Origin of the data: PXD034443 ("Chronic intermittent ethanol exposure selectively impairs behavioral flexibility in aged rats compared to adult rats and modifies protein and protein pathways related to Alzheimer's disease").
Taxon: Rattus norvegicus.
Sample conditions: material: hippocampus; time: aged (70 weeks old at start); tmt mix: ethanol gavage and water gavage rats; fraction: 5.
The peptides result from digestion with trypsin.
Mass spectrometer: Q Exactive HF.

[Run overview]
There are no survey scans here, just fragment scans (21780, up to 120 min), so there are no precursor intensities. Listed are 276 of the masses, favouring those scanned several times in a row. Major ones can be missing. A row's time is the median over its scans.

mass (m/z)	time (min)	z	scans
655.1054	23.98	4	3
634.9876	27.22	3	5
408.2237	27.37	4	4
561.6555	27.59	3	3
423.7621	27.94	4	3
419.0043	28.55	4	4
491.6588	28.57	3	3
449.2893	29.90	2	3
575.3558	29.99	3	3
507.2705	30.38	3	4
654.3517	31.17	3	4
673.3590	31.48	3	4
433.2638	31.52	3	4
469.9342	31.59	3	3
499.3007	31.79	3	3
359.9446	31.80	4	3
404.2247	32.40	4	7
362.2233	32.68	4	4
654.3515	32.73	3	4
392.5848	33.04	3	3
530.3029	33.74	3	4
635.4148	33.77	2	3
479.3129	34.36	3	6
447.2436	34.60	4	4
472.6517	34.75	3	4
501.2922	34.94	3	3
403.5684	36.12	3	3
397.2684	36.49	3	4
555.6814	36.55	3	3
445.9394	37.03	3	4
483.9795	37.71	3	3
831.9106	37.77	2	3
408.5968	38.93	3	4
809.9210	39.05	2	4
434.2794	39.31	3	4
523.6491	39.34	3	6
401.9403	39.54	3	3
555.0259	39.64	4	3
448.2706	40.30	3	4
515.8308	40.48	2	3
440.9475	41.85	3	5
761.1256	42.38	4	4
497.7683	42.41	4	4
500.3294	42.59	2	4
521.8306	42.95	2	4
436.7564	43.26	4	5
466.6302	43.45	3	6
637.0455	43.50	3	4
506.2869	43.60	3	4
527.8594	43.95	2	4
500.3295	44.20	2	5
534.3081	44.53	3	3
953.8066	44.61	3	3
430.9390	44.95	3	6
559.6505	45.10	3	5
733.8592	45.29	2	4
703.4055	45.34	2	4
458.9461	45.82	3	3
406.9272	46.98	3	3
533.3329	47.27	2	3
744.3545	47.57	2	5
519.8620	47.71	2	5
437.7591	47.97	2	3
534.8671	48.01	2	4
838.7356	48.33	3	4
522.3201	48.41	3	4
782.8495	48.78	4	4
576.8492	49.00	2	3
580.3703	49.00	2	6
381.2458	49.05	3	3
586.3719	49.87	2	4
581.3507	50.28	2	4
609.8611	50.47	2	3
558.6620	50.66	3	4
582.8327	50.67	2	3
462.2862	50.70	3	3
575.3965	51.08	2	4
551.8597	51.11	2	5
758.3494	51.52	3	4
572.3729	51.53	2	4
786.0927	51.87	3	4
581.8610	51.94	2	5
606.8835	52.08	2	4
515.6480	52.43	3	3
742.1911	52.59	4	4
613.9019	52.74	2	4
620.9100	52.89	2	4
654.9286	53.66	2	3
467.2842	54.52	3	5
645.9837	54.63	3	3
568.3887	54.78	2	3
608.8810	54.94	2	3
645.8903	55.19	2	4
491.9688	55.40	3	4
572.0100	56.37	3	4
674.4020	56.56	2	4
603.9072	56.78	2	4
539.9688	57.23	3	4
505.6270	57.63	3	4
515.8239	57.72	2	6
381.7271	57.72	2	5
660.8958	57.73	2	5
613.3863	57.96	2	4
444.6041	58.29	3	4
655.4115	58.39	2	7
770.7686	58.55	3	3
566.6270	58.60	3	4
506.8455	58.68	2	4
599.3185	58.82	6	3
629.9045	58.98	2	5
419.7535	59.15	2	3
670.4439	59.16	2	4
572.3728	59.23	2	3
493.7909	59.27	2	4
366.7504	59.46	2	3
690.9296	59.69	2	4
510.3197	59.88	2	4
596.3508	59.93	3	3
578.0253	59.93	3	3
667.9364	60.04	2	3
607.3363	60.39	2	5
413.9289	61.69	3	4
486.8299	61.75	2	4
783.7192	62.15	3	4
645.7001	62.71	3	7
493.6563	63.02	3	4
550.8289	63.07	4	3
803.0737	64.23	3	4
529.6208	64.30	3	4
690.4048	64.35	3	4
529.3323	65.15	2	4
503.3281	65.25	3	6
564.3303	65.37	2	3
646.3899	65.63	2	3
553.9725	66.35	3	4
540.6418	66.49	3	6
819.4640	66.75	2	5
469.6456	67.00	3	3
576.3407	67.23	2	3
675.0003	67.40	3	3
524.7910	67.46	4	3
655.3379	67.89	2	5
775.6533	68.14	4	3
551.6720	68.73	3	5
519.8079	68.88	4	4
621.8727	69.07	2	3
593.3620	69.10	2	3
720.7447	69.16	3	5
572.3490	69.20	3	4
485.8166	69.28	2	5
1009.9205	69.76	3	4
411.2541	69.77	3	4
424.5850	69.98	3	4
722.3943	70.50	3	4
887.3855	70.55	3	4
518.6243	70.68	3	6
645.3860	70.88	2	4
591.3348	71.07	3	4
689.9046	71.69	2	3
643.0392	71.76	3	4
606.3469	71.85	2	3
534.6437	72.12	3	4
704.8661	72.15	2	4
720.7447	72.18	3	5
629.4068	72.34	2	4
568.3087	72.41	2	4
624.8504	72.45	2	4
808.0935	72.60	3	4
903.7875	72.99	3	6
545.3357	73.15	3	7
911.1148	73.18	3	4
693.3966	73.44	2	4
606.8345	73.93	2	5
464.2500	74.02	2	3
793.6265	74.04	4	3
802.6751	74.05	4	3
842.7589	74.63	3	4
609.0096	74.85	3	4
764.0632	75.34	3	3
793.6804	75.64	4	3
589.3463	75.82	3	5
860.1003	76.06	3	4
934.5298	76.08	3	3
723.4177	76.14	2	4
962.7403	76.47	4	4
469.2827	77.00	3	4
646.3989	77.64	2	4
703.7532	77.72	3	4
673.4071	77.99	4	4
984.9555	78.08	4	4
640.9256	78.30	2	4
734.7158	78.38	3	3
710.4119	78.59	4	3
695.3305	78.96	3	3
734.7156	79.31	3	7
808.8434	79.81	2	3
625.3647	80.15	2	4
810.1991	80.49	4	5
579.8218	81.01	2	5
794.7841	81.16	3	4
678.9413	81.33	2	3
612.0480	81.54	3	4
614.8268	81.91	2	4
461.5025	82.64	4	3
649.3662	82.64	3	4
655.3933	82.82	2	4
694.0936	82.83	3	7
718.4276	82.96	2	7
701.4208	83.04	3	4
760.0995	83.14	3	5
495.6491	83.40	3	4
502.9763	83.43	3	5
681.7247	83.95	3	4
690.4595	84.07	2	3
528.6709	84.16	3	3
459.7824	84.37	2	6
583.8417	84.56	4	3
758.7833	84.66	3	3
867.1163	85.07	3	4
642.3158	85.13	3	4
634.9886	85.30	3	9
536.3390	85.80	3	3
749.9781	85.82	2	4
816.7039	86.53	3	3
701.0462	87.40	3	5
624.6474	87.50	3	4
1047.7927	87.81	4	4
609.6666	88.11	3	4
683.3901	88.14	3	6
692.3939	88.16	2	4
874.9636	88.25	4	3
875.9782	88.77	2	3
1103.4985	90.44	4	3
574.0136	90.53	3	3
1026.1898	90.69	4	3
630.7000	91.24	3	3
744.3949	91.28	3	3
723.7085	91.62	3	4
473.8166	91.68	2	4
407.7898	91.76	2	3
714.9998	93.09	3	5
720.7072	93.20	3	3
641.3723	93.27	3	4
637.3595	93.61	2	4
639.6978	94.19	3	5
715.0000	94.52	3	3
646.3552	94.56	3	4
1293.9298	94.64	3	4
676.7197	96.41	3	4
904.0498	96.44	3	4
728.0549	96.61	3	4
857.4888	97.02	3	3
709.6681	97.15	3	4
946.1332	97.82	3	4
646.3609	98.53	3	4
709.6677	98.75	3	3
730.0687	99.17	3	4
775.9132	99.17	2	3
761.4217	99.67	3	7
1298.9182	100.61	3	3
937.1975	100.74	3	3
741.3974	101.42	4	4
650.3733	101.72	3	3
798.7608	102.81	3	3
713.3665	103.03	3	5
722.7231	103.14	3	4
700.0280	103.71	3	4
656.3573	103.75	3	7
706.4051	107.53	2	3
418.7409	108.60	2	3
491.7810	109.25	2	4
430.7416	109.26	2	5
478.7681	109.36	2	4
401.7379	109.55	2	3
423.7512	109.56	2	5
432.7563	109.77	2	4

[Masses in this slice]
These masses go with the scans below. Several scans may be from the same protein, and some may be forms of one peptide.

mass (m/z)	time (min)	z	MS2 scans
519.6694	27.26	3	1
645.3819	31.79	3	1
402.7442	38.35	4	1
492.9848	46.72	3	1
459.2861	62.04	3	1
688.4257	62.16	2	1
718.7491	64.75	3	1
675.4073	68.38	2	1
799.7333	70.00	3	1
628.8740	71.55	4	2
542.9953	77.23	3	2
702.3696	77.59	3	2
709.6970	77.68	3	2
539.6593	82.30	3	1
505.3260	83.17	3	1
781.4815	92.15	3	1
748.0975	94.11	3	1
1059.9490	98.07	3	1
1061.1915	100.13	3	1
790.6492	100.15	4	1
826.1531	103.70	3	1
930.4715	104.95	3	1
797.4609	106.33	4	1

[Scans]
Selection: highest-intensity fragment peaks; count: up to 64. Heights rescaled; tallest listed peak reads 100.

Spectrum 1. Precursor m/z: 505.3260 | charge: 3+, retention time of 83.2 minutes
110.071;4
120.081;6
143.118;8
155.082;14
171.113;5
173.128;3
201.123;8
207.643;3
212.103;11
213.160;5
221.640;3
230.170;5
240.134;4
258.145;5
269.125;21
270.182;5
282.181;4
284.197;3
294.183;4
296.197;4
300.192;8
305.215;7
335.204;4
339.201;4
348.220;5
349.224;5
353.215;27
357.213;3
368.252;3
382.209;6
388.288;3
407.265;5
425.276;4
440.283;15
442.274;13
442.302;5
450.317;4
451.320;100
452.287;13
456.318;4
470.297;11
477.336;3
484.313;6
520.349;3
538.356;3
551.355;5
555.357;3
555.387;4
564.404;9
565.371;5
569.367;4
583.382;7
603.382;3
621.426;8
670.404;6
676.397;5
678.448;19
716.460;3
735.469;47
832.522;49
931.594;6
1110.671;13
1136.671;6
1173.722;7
Peptide candidates:
1. LGLSLVVPGGGIK[TMTpro] (secure, 99%)
From: Gamma-soluble NSF attachment protein (Napg, A6IXL2)
Peak identities:
143.118  a2
155.082  int. PG
171.113  b2
173.128  int. LS-CO
201.123  int. LS
212.103  int. PGG
213.160  int. LV
240.134  int. GLS-H2O
258.145  int. GLS
269.125  int. PGGG
282.181  int. SLV-H2O
284.197  b3
296.197  int. VVP
300.192  int. SLV
305.215  cleaved tag
353.215  b4-H2O
382.209  int. PGGGI
451.320  y1
456.318  a5
484.313  b5
555.387  a6
564.404  y2
565.371  b6-H2O
583.382  b6
621.426  y3
678.448  y4
735.469  y5
832.522  y6
931.594  y7

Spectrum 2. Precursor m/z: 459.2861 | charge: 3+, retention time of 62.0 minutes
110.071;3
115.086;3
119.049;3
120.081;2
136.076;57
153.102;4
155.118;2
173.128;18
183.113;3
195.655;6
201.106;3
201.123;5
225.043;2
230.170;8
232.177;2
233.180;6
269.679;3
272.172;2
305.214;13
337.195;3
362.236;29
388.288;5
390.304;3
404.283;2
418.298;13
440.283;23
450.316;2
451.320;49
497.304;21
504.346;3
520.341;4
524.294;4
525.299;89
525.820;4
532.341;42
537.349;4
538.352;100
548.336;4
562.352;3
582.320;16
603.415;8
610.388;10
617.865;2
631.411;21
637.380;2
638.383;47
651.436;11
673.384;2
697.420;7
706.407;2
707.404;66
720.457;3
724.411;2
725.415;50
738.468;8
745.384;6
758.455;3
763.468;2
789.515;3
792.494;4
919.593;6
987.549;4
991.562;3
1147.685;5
Peptide candidates:
1. [TMTpro]-GYLSLSK[TMTpro] (secure, 99%)
From: Phosphatidylserine lipase ABHD16A (Abhd16a, Q6MG55)
Peak identities:
136.076  imm. Y
173.128  int. LS-CO
183.113  int. LS-H2O
201.123  int. LS
269.679  y2(2+)
305.214  cleaved tag
362.236  b1
451.320  y1
497.304  a2
520.341  y2-H2O
525.299  b2
538.352  y2
610.388  a3
638.383  b3
651.436  y3
697.420  a4
707.404  b4-H2O
720.457  y4-H2O
725.415  b4
738.468  y4

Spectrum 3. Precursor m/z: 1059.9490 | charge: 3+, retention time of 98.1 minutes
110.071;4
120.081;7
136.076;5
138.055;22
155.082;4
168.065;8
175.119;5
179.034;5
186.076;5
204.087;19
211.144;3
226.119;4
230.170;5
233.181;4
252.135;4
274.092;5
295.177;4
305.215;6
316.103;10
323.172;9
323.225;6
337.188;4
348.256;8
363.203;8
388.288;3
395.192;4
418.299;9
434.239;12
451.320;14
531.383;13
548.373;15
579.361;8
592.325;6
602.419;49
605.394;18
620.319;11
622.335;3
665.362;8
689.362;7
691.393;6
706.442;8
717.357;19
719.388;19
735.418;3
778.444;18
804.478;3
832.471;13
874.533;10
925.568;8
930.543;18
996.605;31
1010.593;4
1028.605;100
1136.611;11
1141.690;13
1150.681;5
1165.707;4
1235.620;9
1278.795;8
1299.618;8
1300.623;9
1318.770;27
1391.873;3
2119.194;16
Peptide candidates:
1. [TMTpro]-LLAPPEAPGPAPPPAAWVIPGPATGPK[TMTpro] (secure, 99%)
From: Calmodulin regulated spectrin-associated protein family, member 3 (Camsap3, A0A8I6AHT4)
Peak identities:
155.082  int. PG
211.144  int. IP
226.119  int. APG
252.135  int. PGP
305.215  cleaved tag
323.172  int. APGP
337.188  int. PPAA
363.203  int. PAPP
395.192  int. APPE
418.299  b1
434.239  int. PPPAA
451.320  y1
531.383  b2
548.373  y2
602.419  b3
605.394  y3
620.319  int. PPPAAW
622.335  int. PPAAWV
706.442  y4
874.533  y6
925.568  b6
930.543  y16(2+)
996.605  b7
1010.593  y8-H2O
1028.605  y8
1141.690  y9
1150.681  b9
1318.770  b11

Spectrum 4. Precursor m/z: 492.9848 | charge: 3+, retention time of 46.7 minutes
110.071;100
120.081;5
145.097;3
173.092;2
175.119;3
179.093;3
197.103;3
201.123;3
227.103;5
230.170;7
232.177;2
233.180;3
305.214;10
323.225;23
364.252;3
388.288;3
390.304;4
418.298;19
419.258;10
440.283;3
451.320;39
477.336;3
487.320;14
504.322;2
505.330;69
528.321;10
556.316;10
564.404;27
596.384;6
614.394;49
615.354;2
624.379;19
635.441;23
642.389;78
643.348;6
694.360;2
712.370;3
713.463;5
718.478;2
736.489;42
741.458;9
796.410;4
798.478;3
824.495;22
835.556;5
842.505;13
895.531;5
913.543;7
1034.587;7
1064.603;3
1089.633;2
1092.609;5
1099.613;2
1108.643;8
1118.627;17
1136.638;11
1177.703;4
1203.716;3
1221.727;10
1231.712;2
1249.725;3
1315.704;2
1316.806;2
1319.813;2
Peptide candidates:
1. [TMTpro]-LSHVTALK[TMTpro] (secure, 99%)
From: Glycerophosphocholine phosphodiesterase GPCPD1 (Gpcpd1, Q80VJ4)
Peak identities:
110.071  imm. H
145.097  int. TA-CO
173.092  int. TA
201.123  int. VT
305.214  cleaved tag
390.304  a1
418.298  b1
451.320  y1
477.336  a2
487.320  b2-H2O
505.330  b2
564.404  y2
614.394  a3
624.379  b3-H2O
635.441  y3
642.389  b3
713.463  a4
718.478  y4-H2O
736.489  y4
741.458  b4
824.495  b5-H2O
835.556  y5
842.505  b5
895.531  b6-H2O
913.543  b6

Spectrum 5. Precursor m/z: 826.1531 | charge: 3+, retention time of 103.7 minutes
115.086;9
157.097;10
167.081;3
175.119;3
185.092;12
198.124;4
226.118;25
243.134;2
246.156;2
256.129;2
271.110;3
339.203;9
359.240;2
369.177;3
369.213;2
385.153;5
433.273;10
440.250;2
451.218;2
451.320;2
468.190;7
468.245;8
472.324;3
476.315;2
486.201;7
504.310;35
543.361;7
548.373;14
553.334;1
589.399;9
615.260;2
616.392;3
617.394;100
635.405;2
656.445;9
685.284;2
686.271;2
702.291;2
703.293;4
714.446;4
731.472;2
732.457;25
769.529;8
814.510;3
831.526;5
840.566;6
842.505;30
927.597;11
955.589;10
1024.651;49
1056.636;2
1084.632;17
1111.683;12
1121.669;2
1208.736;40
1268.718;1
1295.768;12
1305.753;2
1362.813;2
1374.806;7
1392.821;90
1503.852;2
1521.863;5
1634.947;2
Peptide candidates:
1. [TMTpro]-QALPQLEPSPSPSALLALLAR (secure, 99%)
From: Calmodulin regulated spectrin-associated protein family, member 3 (Camsap3, A0A8I6AHT4)
Peak identities:
157.097  int. PS-CO
167.081  int. PS-H2O
175.119  y1
185.092  int. PS
198.124  int. PQ-CO
226.118  int. PQ
243.134  int. LE
246.156  y2
256.129  int. PSA
339.203  int. LPQ
359.240  y3
369.177  int. PSPS
369.213  int. PSAL
433.273  b1
468.245  int. PQLE
472.324  y4
476.315  a2
504.310  b2
543.361  y5
553.334  int. PSALLA
589.399  a3
617.394  b3
656.445  y6
714.446  b4
769.529  y7
814.510  a5
840.566  y8
842.505  b5
927.597  y9
955.589  b6
1024.651  y10
1056.636  a7
1084.632  b7
1111.683  y11
1208.736  y12
1268.718  b9
1295.768  y13
1374.806  y14-H2O
1392.821  y14
1503.852  y15-H2O
1521.863  y15
1634.947  y16

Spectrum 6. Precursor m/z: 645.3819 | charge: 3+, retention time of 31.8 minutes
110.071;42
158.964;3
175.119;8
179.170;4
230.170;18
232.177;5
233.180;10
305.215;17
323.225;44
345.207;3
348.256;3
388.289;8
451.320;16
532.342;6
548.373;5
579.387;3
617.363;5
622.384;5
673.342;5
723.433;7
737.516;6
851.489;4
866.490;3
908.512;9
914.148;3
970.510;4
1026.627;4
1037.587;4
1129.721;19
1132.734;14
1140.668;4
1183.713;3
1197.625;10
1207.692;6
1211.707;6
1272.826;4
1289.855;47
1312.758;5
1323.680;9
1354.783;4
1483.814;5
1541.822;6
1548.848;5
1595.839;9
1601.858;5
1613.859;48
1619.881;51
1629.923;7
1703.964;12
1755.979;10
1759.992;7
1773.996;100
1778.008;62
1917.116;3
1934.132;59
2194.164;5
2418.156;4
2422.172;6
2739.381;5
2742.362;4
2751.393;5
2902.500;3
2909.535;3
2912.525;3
Peptide candidates:
1. [TMTpro]-K[TMTpro]TGMGGATGNK[TMTpro] (probable, 90%)
From: Synaptojanin-1 (Synj1, Q62910)
Peak identities:
305.215  cleaved tag
451.320  y1
622.384  y3
723.433  y4
737.516  b1
851.489  y6
908.512  y7
1026.627  b4
1140.668  b6
1183.713  a7
1197.625  y10
1211.707  b7
1312.758  b8
1483.814  b10
1934.132  p

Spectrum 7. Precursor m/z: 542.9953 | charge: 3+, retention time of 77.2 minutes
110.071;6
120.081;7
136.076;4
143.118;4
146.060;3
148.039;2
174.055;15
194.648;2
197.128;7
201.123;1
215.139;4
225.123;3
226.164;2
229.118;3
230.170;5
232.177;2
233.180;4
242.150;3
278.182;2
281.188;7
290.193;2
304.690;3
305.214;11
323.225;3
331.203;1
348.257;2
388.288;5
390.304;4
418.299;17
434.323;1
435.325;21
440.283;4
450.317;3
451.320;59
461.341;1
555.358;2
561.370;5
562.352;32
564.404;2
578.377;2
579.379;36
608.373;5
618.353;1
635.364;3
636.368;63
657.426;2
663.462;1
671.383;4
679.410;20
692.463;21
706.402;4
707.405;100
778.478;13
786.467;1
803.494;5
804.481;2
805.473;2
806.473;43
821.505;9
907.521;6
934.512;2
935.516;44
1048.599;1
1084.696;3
Peptide candidates:
1. [TMTpro]-LW[Dioxidation]AVELQK[TMTpro] (probable, 90%)
From: Synaptojanin-1 (Synj1, Q62910)
Peak identities:
201.123  int. VE-CO
226.164  y1(2+)
229.118  int. VE
242.150  int. LQ
290.193  y2(2+)
305.214  cleaved tag
390.304  a1
418.299  b1
451.320  y1
561.370  y2-H2O
562.352  y2-NH3
579.379  y2
608.373  a2
618.353  b2-H2O
636.368  b2
679.410  a3
692.463  y3
707.405  b3
778.478  a4
803.494  y4-H2O
804.481  y4-NH3
806.473  b4
821.505  y4
907.521  a5
935.516  b5
1048.599  b6

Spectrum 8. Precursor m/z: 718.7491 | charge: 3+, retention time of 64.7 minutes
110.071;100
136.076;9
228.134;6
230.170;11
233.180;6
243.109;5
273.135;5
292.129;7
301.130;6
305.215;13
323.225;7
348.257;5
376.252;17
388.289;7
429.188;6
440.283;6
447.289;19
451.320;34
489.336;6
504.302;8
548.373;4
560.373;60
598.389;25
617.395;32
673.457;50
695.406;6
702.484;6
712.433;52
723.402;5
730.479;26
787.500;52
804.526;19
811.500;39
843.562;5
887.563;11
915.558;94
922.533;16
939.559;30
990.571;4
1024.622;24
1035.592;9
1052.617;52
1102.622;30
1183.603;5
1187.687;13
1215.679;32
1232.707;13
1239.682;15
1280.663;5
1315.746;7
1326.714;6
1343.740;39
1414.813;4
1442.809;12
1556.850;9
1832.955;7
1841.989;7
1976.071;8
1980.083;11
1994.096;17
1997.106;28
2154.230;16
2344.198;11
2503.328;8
Peptide candidates:
1. [TMTpro]-AALLNQHYQVNFK[TMTpro] (secure, 99%)
From: Bifunctional glutamate/proline--tRNA ligase (Eprs1, A0A8I6GJ92)
Peak identities:
110.071  imm. H
136.076  imm. Y
228.134  int. LN
243.109  int. NQ
273.135  int. HY-CO
292.129  int. YQ
301.130  int. HY
305.215  cleaved tag
348.257  a1
376.252  b1
429.188  int. QHY
447.289  b2
451.320  y1
560.373  b3
598.389  y2
673.457  b4
695.406  y3-NH3
712.433  y3
787.500  b5
811.500  y4
887.563  a6
915.558  b6
922.533  y5-NH3
939.559  y5
1024.622  a7
1035.592  b7-NH3
1052.617  b7
1102.622  y6
1187.687  a8
1215.679  b8
1239.682  y7
1315.746  a9
1326.714  b9-NH3
1343.740  b9
1414.813  a10
1442.809  b10
1556.850  b11
2154.230  p

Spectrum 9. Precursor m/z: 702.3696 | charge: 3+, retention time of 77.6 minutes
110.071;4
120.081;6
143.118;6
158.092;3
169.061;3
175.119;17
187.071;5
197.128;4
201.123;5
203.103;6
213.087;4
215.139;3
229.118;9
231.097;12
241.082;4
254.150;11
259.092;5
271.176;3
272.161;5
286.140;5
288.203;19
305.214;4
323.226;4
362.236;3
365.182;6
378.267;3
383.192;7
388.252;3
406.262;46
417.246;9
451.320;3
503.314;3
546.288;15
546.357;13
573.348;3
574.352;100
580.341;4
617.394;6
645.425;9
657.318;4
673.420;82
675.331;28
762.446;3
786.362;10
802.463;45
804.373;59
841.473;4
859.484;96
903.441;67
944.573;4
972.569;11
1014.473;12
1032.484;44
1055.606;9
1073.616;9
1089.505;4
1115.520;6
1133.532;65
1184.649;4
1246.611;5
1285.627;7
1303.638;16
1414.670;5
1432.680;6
Peptide candidates:
1. [TMTpro]-TPAVEGLTEVEEEELR (secure, 99%)
From: Tumor protein D54 (Tpd52l2, Q6PCT3)
Peak identities:
158.092  y1-NH3
169.061  int. EG-H2O
175.119  y1
187.071  int. EG
197.128  int. LT-H2O
201.123  int. VE-CO
203.103  int. TE-CO
213.087  int. TE-H2O
215.139  int. LT
229.118  int. VE
231.097  int. TE
241.082  int. EE-H2O
254.150  int. GLT-H2O
259.092  int. EE
271.176  y2-NH3
272.161  int. GLT
286.140  int. VEG
288.203  y2
305.214  cleaved tag
378.267  a1
406.262  b1
417.246  y3
503.314  b2
546.288  y4
546.357  a3
574.352  b3
645.425  a4
657.318  y5-H2O
673.420  b4
675.331  y5
786.362  y6-H2O
802.463  b5
804.373  y6
841.473  b6-H2O
859.484  b6
903.441  y7
944.573  a7
972.569  b7
1014.473  y8-H2O
1032.484  y8
1055.606  b8-H2O
1073.616  b8
1115.520  y9-H2O
1133.532  y9
1184.649  b9-H2O
1246.611  y10
1285.627  y11-H2O
1303.638  y11
1414.670  y12-H2O
1432.680  y12

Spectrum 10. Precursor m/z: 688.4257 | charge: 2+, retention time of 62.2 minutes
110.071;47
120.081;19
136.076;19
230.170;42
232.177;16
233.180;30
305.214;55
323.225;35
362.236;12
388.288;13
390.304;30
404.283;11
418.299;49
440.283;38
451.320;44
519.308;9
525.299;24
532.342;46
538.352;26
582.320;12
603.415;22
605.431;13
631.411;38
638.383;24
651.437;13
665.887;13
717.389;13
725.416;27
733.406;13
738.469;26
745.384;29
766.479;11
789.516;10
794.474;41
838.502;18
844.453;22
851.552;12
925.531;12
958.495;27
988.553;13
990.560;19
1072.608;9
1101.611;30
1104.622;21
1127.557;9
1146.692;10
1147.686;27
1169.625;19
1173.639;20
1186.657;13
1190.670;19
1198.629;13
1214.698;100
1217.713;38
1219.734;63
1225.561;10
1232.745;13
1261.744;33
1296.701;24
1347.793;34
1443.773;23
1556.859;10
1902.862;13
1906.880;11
The same neutral mass as scan 2, in a different charge state and at about the same time. The peaks in common include that scan's b1, b2, b3, b4, y1, y2, y3 and y4.
Peptide candidates:
1. [TMTpro]-GYLSLSK[TMTpro] (secure, 99%)
From: Phosphatidylserine lipase ABHD16A (Abhd16a, Q6MG55)
Peak identities:
136.076  imm. Y
305.214  cleaved tag
362.236  b1
451.320  y1
525.299  b2
538.352  y2
638.383  b3
651.437  y3
725.416  b4
738.469  y4
838.502  b5
851.552  y5
925.531  b6

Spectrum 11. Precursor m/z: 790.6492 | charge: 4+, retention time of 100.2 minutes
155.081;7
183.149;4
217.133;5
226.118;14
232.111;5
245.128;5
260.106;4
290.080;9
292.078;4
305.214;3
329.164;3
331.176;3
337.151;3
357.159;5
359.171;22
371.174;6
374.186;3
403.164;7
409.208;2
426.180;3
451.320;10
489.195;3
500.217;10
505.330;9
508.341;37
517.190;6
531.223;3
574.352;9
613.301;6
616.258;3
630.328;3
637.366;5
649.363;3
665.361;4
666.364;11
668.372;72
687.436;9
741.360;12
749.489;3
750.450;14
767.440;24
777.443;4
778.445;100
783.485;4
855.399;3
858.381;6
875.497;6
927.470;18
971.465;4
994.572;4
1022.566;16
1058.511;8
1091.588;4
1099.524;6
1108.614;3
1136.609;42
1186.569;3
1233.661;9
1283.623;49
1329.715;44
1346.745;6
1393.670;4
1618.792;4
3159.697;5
Peptide candidates:
1. [TMTpro]-SLC[Carbamidomethyl]IPFNPLC[Carbamidomethyl]ELQPGAMC[Carbamidomethyl]VC[Carbamidomethyl]GK[TMTpro] (secure, 99%)
From: Bifunctional glutamate/proline--tRNA ligase (Eprs1, A0A8I6GJ92)
Peak identities:
155.081  int. PG
217.133  int. PF-CO
226.118  int. QP
232.111  int. C[Carbamidomethyl]V-CO
245.128  int. PF
260.106  int. C[Carbamidomethyl]V
290.080  int. C[Carbamidomethyl]E
292.078  int. MC[Carbamidomethyl]
305.214  cleaved tag
357.159  int. PGAM
359.171  int. PFN
371.174  int. C[Carbamidomethyl]IP
403.164  int. LC[Carbamidomethyl]E
451.320  y1
500.217  int. PLC[Carbamidomethyl]E
505.330  b2
508.341  y2
517.190  int. PGAMC[Carbamidomethyl]
531.223  int. C[Carbamidomethyl]ELQ
613.301  int. PLC[Carbamidomethyl]EL
616.258  int. PGAMC[Carbamidomethyl]V
637.366  a3
665.361  b3
668.372  y3
741.360  int. PLC[Carbamidomethyl]ELQ
750.450  a4
767.440  y4
778.445  b4
875.497  b5
927.470  y5
994.572  a6
1022.566  b6
1058.511  y6
1108.614  a7
1136.609  b7
1186.569  y8
1233.661  b8
1283.623  y9
1329.715  b9-NH3
1346.745  b9
1618.792  b11-NH3

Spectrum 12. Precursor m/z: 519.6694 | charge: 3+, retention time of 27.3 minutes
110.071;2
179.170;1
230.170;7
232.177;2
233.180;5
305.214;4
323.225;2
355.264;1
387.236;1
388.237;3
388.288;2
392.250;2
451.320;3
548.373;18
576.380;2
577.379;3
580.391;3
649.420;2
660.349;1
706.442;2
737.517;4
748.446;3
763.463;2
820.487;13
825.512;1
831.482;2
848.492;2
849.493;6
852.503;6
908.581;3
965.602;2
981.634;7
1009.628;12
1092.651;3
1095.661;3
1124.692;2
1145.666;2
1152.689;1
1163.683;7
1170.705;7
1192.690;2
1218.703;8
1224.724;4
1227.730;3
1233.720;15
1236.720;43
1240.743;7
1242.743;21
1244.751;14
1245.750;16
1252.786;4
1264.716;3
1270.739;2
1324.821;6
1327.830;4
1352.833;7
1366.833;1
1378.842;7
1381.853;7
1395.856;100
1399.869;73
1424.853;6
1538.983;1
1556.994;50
Peptide candidates:
1. [TMTpro]-K[TMTpro]GGGTPK[TMTpro] (probable, 90%)
From: Calmodulin regulated spectrin-associated protein family, member 3 (Camsap3, A0A8I6AHT4)
Peak identities:
305.214  cleaved tag
451.320  y1
548.373  y2
649.420  y3
706.442  y4
737.517  b1
763.463  y5
820.487  y6
908.581  b4
981.634  a5
1009.628  b5
1556.994  p

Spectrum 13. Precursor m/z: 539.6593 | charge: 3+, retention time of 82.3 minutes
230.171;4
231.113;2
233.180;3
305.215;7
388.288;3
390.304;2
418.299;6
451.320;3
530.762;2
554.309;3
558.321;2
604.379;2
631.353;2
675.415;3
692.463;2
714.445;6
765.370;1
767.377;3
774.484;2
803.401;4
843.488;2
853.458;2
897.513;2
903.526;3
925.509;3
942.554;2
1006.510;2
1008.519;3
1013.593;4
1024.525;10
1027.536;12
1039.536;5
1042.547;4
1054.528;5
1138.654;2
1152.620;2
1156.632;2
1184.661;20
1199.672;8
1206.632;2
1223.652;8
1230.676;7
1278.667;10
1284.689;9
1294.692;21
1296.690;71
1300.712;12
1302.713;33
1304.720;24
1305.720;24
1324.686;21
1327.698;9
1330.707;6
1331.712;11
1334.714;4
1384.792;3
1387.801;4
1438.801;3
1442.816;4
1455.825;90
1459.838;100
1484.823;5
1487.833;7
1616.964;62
Peptide candidates:
1. [TMTpro]-LWAVELQK[TMTpro] + a sodium ion in place of a proton (+21.982 Da) (site open) (uncertain, 40%)
From: Synaptojanin-1 (Synj1, Q62910), if the peptide is right
Peak identities:
305.215  cleaved tag
390.304  a1
418.299  b1
451.320  y1
604.379  b2
675.415  b3
692.463  y3
774.484  b4
843.488  y4
897.513  a5
925.509  b5
942.554  y5
1013.593  y6
1199.672  y7
1616.964  p

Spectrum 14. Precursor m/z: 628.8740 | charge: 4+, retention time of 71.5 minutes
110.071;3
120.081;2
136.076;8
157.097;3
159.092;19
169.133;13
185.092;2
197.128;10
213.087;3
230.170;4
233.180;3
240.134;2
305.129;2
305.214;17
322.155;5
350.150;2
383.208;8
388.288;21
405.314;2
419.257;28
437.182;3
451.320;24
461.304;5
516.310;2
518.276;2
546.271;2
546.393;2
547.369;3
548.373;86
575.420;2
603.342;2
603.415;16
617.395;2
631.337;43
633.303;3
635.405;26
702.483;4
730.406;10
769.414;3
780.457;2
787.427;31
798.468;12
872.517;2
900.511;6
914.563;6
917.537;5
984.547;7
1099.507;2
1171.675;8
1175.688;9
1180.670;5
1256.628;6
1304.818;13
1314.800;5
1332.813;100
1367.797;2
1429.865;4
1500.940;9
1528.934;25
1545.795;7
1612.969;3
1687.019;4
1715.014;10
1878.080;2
Peptide candidates:
1. [TMTpro]-NPDVGLK[TMTpro]PVWYSPK[TMTpro] (secure, 99%)
From: Bifunctional glutamate/proline--tRNA ligase (Eprs1, A0A8I6GJ92)
Peak identities:
136.076  imm. Y
157.097  int. VG
159.092  imm. W
169.133  int. PV-CO
185.092  int. SP
197.128  int. PV
213.087  int. PD
305.214  cleaved tag
322.155  int. WY-CO
350.150  int. WY
383.208  int. PVW
419.257  b1
437.182  int. WYS
451.320  y1
516.310  b2
546.271  int. PVWY
546.393  int. LK[TMTpro]
548.373  y2
603.342  a3
603.415  int. GLK[TMTpro]
617.395  y3-H2O
631.337  b3
633.303  int. PVWYS
635.405  y3
702.483  int. VGLK[TMTpro]
730.406  b4
769.414  b5-H2O
780.457  y4-H2O
787.427  b5
798.468  y4
872.517  a6
900.511  b6
914.563  int. PDVGLK[TMTpro]
984.547  y5
1180.670  y7
1304.818  a7
1314.800  b7-H2O
1332.813  b7
1429.865  b8
1500.940  a9
1528.934  b9
1612.969  y8
1687.019  a10
1715.014  b10
1878.080  b11

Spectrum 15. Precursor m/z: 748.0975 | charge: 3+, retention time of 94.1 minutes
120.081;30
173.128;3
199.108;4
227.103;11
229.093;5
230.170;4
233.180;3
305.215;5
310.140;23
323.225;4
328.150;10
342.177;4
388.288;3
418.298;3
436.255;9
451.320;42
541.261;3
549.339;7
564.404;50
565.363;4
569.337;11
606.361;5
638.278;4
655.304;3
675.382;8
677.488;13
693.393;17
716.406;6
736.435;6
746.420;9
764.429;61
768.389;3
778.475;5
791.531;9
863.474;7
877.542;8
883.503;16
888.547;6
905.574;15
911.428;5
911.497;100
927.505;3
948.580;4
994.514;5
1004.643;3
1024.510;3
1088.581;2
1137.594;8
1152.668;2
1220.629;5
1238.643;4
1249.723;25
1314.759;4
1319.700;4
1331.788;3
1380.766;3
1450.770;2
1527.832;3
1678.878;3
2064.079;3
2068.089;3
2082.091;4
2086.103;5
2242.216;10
Peptide candidates:
1. [TMTpro]-MLGSAFPETVNNLLK[TMTpro] (secure, 99%)
From: HEAT repeat containing 5B (Heatr5b, A0ABK0LGW6)
Peak identities:
120.081  imm. F
199.108  int. PE-CO
227.103  int. PE
229.093  int. NN
305.215  cleaved tag
310.140  int. PET-H2O
328.150  int. PET
342.177  int. NNL
436.255  b1
451.320  y1
541.261  int. PETVN
549.339  b2
564.404  y2
606.361  b3
655.304  int. PETVNN
675.382  b4-H2O
677.488  y3
693.393  b4
736.435  a5
746.420  b5-H2O
764.429  b5
791.531  y4
883.503  a6
888.547  y5-NH3
905.574  y5
911.497  b6
1004.643  y6
1137.594  b8
1220.629  b9-H2O
1238.643  b9
1314.759  y9-NH3
1319.700  b10-H2O
1331.788  y9
1678.878  b13

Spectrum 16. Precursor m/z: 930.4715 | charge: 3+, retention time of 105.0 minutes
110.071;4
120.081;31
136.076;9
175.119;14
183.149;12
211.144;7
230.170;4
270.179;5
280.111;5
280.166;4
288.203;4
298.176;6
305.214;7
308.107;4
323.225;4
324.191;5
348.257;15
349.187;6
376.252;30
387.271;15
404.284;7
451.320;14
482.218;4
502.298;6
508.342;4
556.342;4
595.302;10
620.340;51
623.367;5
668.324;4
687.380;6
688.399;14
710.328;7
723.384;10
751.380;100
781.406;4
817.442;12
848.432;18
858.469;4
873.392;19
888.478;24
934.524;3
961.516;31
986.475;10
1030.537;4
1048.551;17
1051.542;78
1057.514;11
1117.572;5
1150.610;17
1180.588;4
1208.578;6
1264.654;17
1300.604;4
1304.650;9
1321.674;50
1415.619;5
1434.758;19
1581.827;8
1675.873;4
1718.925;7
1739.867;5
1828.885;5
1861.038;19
Peptide candidates:
1. [TMTpro]-APM[Oxidation]MPLSC[Carbamidomethyl]FLGNVYAESVDVIR (uncertain, 50%)
2. [TMTpro]-APM[Oxidation]MPLSC[Carbamidomethyl]FLGNVYAESVDVLR (uncertain, 50%)
From: Phagosome assembly factor 1 (Phaf1, O08654)
Peak identities (first sequence):
120.081  imm. F
136.076  imm. Y
175.119  y1
183.149  int. PL-CO
211.144  int. PL
280.111  int. C[Carbamidomethyl]F-CO
280.166  int. PLS-H2O
288.203  y2
298.176  int. PLS
305.214  cleaved tag
308.107  int. C[Carbamidomethyl]F
348.257  a1
376.252  b1
387.271  y3
502.298  y4
556.342  b3-CH4SO
620.340  b3
687.380  b4-CH4SO
688.399  y6
723.384  a4
751.380  b4
817.442  y7
848.432  b5
888.478  y8
961.516  b6
1030.537  b7-H2O
1048.551  b7
1051.542  y9
1150.610  y10
1180.588  a8
1208.578  b8
1264.654  y11
1304.650  y12-NH3
1321.674  y12
1434.758  y13
1581.827  y14
1828.885  y16

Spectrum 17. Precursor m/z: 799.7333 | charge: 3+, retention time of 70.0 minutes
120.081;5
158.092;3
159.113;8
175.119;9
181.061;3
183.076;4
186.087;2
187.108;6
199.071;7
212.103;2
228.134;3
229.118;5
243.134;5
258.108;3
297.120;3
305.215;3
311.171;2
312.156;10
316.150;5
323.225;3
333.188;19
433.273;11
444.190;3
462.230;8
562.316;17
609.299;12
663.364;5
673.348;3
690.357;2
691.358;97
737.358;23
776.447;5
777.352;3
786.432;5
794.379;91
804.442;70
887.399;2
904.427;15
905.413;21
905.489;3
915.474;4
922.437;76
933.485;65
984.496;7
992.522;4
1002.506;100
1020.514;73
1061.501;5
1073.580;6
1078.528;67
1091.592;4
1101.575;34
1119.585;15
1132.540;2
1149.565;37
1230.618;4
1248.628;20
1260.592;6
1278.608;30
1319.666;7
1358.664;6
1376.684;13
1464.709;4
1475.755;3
Peptide candidates:
1. [TMTpro]-QEELESVEAGVQGGAFEGTR (secure, 99%)
From: EH domain-containing protein 2 (Ehd2, Q4V8H8)
Peak identities:
120.081  imm. F
158.092  y1-NH3
159.113  int. SV-CO
175.119  y1
186.087  int. QG
187.108  int. SV
228.134  int. VQ
229.118  int. VE
243.134  int. EL
258.108  int. EAG
305.215  cleaved tag
316.150  int. ESV
333.188  y3
433.273  b1
462.230  y4
562.316  b2
609.299  y5
663.364  a3
673.348  b3-H2O
691.358  b3
737.358  y7
776.447  a4
777.352  y8-NH3
786.432  b4-H2O
794.379  y8
804.442  b4
904.427  y9-H2O
905.413  y9-NH3
905.489  a5
915.474  b5-H2O
922.437  y9
933.485  b5
992.522  a6
1002.506  b6-H2O
1020.514  b6
1061.501  y11-NH3
1078.528  y11
1091.592  a7
1101.575  b7-H2O
1119.585  b7
1132.540  y12-NH3
1149.565  y12
1230.618  b8-H2O
1248.628  b8
1260.592  y13-H2O
1278.608  y13
1319.666  b9
1358.664  b10-H2O
1376.684  b10
1464.709  y15
1475.755  b11

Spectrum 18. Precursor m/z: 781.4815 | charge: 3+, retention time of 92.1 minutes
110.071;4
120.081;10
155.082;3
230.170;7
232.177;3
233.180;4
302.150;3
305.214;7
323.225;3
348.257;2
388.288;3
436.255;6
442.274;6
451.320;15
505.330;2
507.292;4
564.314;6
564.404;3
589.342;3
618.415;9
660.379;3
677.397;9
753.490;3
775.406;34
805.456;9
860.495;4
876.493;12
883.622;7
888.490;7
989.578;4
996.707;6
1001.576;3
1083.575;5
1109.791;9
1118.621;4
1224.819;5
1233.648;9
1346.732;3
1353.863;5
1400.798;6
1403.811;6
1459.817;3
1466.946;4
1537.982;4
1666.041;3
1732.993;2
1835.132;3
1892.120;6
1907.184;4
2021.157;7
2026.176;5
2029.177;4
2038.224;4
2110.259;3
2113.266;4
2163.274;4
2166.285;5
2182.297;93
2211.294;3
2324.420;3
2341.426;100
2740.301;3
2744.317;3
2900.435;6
Peptide candidates:
1. [TMTpro]-MAGLQALEDIIK[TMTpro]K[TMTpro] (secure, 99%)
From: HEAT repeat containing 5B (Heatr5b, A0ABK0LGW6)
Peak identities:
305.214  cleaved tag
436.255  b1
451.320  y1
507.292  b2
564.314  b3
677.397  b4
805.456  b5
876.493  b6
883.622  y2
989.578  b7
996.707  y3
1109.791  y4
1118.621  b8
1224.819  y5
1233.648  b9
1346.732  b10
1353.863  y6
1459.817  b11
1466.946  y7
1537.982  y8
1666.041  y9
1892.120  b12
1907.184  y12

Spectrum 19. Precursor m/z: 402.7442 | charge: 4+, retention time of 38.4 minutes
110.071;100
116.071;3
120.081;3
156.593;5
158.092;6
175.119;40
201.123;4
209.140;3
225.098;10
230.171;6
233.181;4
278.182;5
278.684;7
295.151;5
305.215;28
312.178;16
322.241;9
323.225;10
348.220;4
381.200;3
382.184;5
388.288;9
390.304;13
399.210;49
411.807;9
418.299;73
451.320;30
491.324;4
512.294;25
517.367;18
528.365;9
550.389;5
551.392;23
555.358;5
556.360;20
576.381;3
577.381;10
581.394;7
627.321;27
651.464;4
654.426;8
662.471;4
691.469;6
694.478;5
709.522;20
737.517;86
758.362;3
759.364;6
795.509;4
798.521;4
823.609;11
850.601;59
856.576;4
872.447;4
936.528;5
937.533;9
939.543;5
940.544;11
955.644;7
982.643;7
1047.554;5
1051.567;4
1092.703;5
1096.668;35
Peptide candidates:
1. [TMTpro]-K[TMTpro]LMDLSHR (secure, 99%)
From: Nuclear pore complex protein Nup54 (Nup54, P70582)
Peak identities:
110.071  imm. H
156.593  y2(2+)
158.092  y1-NH3
175.119  y1
201.123  int. LS
225.098  int. SH
295.151  y2-NH3
305.215  cleaved tag
312.178  y2
381.200  y3-H2O
382.184  y3-NH3
399.210  y3
491.324  b3(2+)
512.294  y4
627.321  y5
709.522  a1
737.517  b1
758.362  y6
850.601  b2
1096.668  b4

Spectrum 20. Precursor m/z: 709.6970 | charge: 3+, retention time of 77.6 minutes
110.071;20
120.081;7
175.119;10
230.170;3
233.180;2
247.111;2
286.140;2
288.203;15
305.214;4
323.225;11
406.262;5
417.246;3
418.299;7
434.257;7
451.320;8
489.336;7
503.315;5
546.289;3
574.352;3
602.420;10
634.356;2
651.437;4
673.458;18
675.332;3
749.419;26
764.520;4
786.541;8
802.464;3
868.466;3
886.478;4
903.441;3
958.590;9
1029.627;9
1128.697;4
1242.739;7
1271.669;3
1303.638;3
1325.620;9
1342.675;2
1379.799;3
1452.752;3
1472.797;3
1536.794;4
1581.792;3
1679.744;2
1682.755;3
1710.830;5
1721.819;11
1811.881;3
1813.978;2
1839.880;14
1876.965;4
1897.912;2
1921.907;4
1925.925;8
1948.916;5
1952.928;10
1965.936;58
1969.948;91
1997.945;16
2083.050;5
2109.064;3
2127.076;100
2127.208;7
Against scan 9, this peptide measures about 21.98 Da heavier. Shared peaks include scan 9's b3, b5, y1, y2, y3, y4, y5 and y7. Moved by the same mass: that scan's y11 to 1325.620.
Peptide candidates:
1. [TMTpro]-TPAVEGLTEVEEEELR and a sodium ion in place of a proton (+21.982 Da), position not fixed by the fragments (probable, 90%)
From: Tumor protein D54 (Tpd52l2, Q6PCT3)
Peak identities:
175.119  y1
288.203  y2
305.214  cleaved tag
406.262  b1
417.246  y3
503.315  b2
546.289  y4
574.352  b3
675.332  y5
802.464  b5
903.441  y7
1325.620  y11
1452.752  b11
1581.792  b12
1710.830  b13
1721.819  y15
1811.881  a14
1839.880  b14
2127.076  p

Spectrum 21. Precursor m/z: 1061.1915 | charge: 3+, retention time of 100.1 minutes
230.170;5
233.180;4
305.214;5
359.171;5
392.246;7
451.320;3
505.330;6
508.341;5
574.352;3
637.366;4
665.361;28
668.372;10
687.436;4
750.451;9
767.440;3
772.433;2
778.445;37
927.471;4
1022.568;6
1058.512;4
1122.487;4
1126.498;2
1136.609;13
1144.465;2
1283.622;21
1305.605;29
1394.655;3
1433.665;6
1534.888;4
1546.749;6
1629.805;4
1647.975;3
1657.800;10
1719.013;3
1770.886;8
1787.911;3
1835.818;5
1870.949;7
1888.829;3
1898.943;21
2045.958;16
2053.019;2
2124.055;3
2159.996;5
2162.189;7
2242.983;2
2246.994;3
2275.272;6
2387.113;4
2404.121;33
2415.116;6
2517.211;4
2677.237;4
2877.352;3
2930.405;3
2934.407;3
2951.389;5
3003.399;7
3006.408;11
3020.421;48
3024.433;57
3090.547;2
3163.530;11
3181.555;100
Relative to scan 11, this peptide measures about 21.98 Da heavier. Recurring here: scan 11's b7, y1, y2, y3, y4, y5, y6 and y9.
Peptide candidates:
1. [TMTpro]-SLC[Carbamidomethyl]IPFNPLC[Carbamidomethyl]ELQPGAMC[Carbamidomethyl]VC[Carbamidomethyl]GK[TMTpro] + a sodium ion in place of a proton (+21.982 Da) (site open) (probable, 90%)
From: Bifunctional glutamate/proline--tRNA ligase (Eprs1, A0A8I6GJ92)
Peak identities:
305.214  cleaved tag
359.171  int. PFN
392.246  b1
451.320  y1
505.330  b2
508.341  y2
637.366  a3
665.361  b3
668.372  y3
750.451  a4
767.440  y4
778.445  b4
927.471  y5
1022.568  b6
1058.512  y6
1136.609  b7
1283.622  y9
1394.655  y10-NH3
1629.805  a11
1657.800  b11
1770.886  b12
1835.818  y13
1870.949  a13
1898.943  b13
2045.958  y15
2053.019  b15
2124.055  b16
2159.996  y16
2387.113  y18-NH3
2404.121  y18
2415.116  b18
2517.211  y19
2677.237  y20
3181.555  p

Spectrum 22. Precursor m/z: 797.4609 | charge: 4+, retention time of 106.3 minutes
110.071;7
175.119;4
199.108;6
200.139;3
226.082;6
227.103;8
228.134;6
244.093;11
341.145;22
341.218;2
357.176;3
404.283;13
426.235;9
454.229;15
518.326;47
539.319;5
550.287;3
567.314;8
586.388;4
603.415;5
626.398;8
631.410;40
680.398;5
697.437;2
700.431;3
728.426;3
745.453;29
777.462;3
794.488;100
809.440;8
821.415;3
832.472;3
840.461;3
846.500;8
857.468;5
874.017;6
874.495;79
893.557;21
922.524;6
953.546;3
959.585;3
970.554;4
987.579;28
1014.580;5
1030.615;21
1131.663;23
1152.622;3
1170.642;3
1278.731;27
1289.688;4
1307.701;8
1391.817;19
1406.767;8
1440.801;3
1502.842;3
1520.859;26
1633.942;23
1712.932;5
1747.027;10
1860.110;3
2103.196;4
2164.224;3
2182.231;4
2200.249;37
Peptide candidates:
1. [TMTpro]-VNINELPENILLELFTHVPAPQLLR (secure, 99%)
From: F-box only protein 6 (Fbxo6, Q923V4)
Peak identities:
110.071  imm. H
175.119  y1
199.108  int. PE-CO
200.139  int. NI-CO
226.082  int. NE-H2O
227.103  int. PE
228.134  int. NI
244.093  int. NE
341.145  int. PEN
341.218  int. NIL
357.176  int. INE
404.283  b1
454.229  int. NELP
518.326  b2
567.314  int. PENIL
603.415  a3
626.398  y5
631.410  b3
680.398  int. PENILL
697.437  y6
728.426  b4-NH3
745.453  b4
777.462  y7-NH3
794.488  y7
846.500  a5
857.468  b5-NH3
874.017  y15(2+)
874.495  b5
893.557  y8
959.585  a6
970.554  b6-NH3
987.579  b6
1030.615  y9
1131.663  y10
1278.731  y11
1391.817  y12
1440.801  b10
1502.842  y13-H2O
1520.859  y13
1633.942  y14
1747.027  y15
1860.110  y16
2103.196  y18
2182.231  y19-H2O
2200.249  y19

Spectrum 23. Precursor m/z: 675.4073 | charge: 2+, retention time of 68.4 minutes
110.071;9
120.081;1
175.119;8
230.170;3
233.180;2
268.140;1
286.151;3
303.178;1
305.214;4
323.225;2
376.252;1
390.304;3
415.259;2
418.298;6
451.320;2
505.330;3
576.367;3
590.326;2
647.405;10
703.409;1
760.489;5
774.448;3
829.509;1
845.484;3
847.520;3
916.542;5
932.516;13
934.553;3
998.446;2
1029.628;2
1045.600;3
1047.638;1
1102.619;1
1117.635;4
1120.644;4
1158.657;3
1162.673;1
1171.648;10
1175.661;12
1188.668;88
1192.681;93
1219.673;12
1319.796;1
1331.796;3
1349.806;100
Peptide candidates:
1. [TMTpro]-LSAALSSLQR (secure, 99%)
From: Calmodulin regulated spectrin-associated protein family, member 3 (Camsap3, A0A8I6AHT4)
Peak identities:
175.119  y1
286.151  y2-NH3
303.178  y2
305.214  cleaved tag
390.304  a1
418.298  b1
505.330  b2
576.367  b3
590.326  y5
647.405  b4
703.409  y6
760.489  b5
774.448  y7
829.509  b6-H2O
845.484  y8
847.520  b6
916.542  b7-H2O
932.516  y9
934.553  b7
1029.628  b8-H2O
1047.638  b8
1349.806  p

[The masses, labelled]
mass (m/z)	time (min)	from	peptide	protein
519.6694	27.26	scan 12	[TMTpro]-K[TMTpro]GGGTPK[TMTpro]	Camsap3
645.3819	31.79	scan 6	[TMTpro]-K[TMTpro]TGMGGATGNK[TMTpro]	Synj1
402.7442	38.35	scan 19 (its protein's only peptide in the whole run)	[TMTpro]-K[TMTpro]LMDLSHR	Nup54 (rests on one peptide)
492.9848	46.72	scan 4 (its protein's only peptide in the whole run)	[TMTpro]-LSHVTALK[TMTpro]	Gpcpd1 (rests on one peptide)
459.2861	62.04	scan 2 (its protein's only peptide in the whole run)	[TMTpro]-GYLSLSK[TMTpro]	Abhd16a (rests on one peptide)
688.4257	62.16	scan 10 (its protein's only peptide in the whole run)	[TMTpro]-GYLSLSK[TMTpro]	Abhd16a (rests on one peptide)
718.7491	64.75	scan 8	[TMTpro]-AALLNQHYQVNFK[TMTpro]	Eprs1
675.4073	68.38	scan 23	[TMTpro]-LSAALSSLQR	Camsap3
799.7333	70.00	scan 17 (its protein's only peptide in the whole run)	[TMTpro]-QEELESVEAGVQGGAFEGTR	Ehd2 (rests on one peptide)
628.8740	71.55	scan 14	[TMTpro]-NPDVGLK[TMTpro]PVWYSPK[TMTpro]	Eprs1
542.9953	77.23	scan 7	[TMTpro]-LW[Dioxidation]AVELQK[TMTpro]	Synj1
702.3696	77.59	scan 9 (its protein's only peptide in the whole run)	[TMTpro]-TPAVEGLTEVEEEELR	Tpd52l2 (rests on one peptide)
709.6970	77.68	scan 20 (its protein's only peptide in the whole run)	[TMTpro]-TPAVEGLTEVEEEELR, carrying a sodium ion in place of a proton (+21.982 Da) at an undetermined site	Tpd52l2 (rests on one peptide)
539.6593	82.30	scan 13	[TMTpro]-LWAVELQK[TMTpro] and a sodium ion in place of a proton (+21.982 Da), position not fixed by the fragments (only a guess)	Synj1, if the peptide is right
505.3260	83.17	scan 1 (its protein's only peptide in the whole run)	LGLSLVVPGGGIK[TMTpro]	Napg (rests on one peptide)
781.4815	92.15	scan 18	[TMTpro]-MAGLQALEDIIK[TMTpro]K[TMTpro]	Heatr5b
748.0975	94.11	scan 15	[TMTpro]-MLGSAFPETVNNLLK[TMTpro]	Heatr5b
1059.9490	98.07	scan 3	[TMTpro]-LLAPPEAPGPAPPPAAWVIPGPATGPK[TMTpro]	Camsap3
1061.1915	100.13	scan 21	[TMTpro]-SLC[Carbamidomethyl]IPFNPLC[Carbamidomethyl]ELQPGAMC[Carbamidomethyl]VC[Carbamidomethyl]GK[TMTpro], carrying a sodium ion in place of a proton (+21.982 Da) at an undetermined site	Eprs1
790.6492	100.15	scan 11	[TMTpro]-SLC[Carbamidomethyl]IPFNPLC[Carbamidomethyl]ELQPGAMC[Carbamidomethyl]VC[Carbamidomethyl]GK[TMTpro]	Eprs1
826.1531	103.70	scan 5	[TMTpro]-QALPQLEPSPSPSALLALLAR	Camsap3
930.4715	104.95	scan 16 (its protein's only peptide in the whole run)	[TMTpro]-APM[Oxidation]MPLSC[Carbamidomethyl]FLGNVYAESVDVIR (I or L uncertain)	Phaf1 (rests on one peptide)
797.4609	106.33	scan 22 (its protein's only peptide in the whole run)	[TMTpro]-VNINELPENILLELFTHVPAPQLLR	Fbxo6 (rests on one peptide)

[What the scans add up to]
- Scans 3, 5, 12 and 23: 4 peptides of Calmodulin regulated spectrin-associated protein family, member 3 (Camsap3, A0A8I6AHT4). These scans cover residues 90-110, 733-742, 754-780 and 1275-1281 of its 1281 residues.
- Scans 6 and 7: 2 peptides of Synaptojanin-1 (Synj1, Q62910). These scans cover residues 610-617 and 659-669 of its 1574 residues. Scan 13 may belong here too.
- Scans 8, 11, 14 and 21: 3 peptides of Bifunctional glutamate/proline--tRNA ligase (Eprs1, A0A8I6GJ92). These scans cover residues 217-229, 543-556 and 1485-1506 of its 1519 residues.
- Scans 15 and 18: 2 peptides of HEAT repeat containing 5B (Heatr5b, A0ABK0LGW6). These scans cover residues 137-151 and 1320-1332 of its 2078 residues.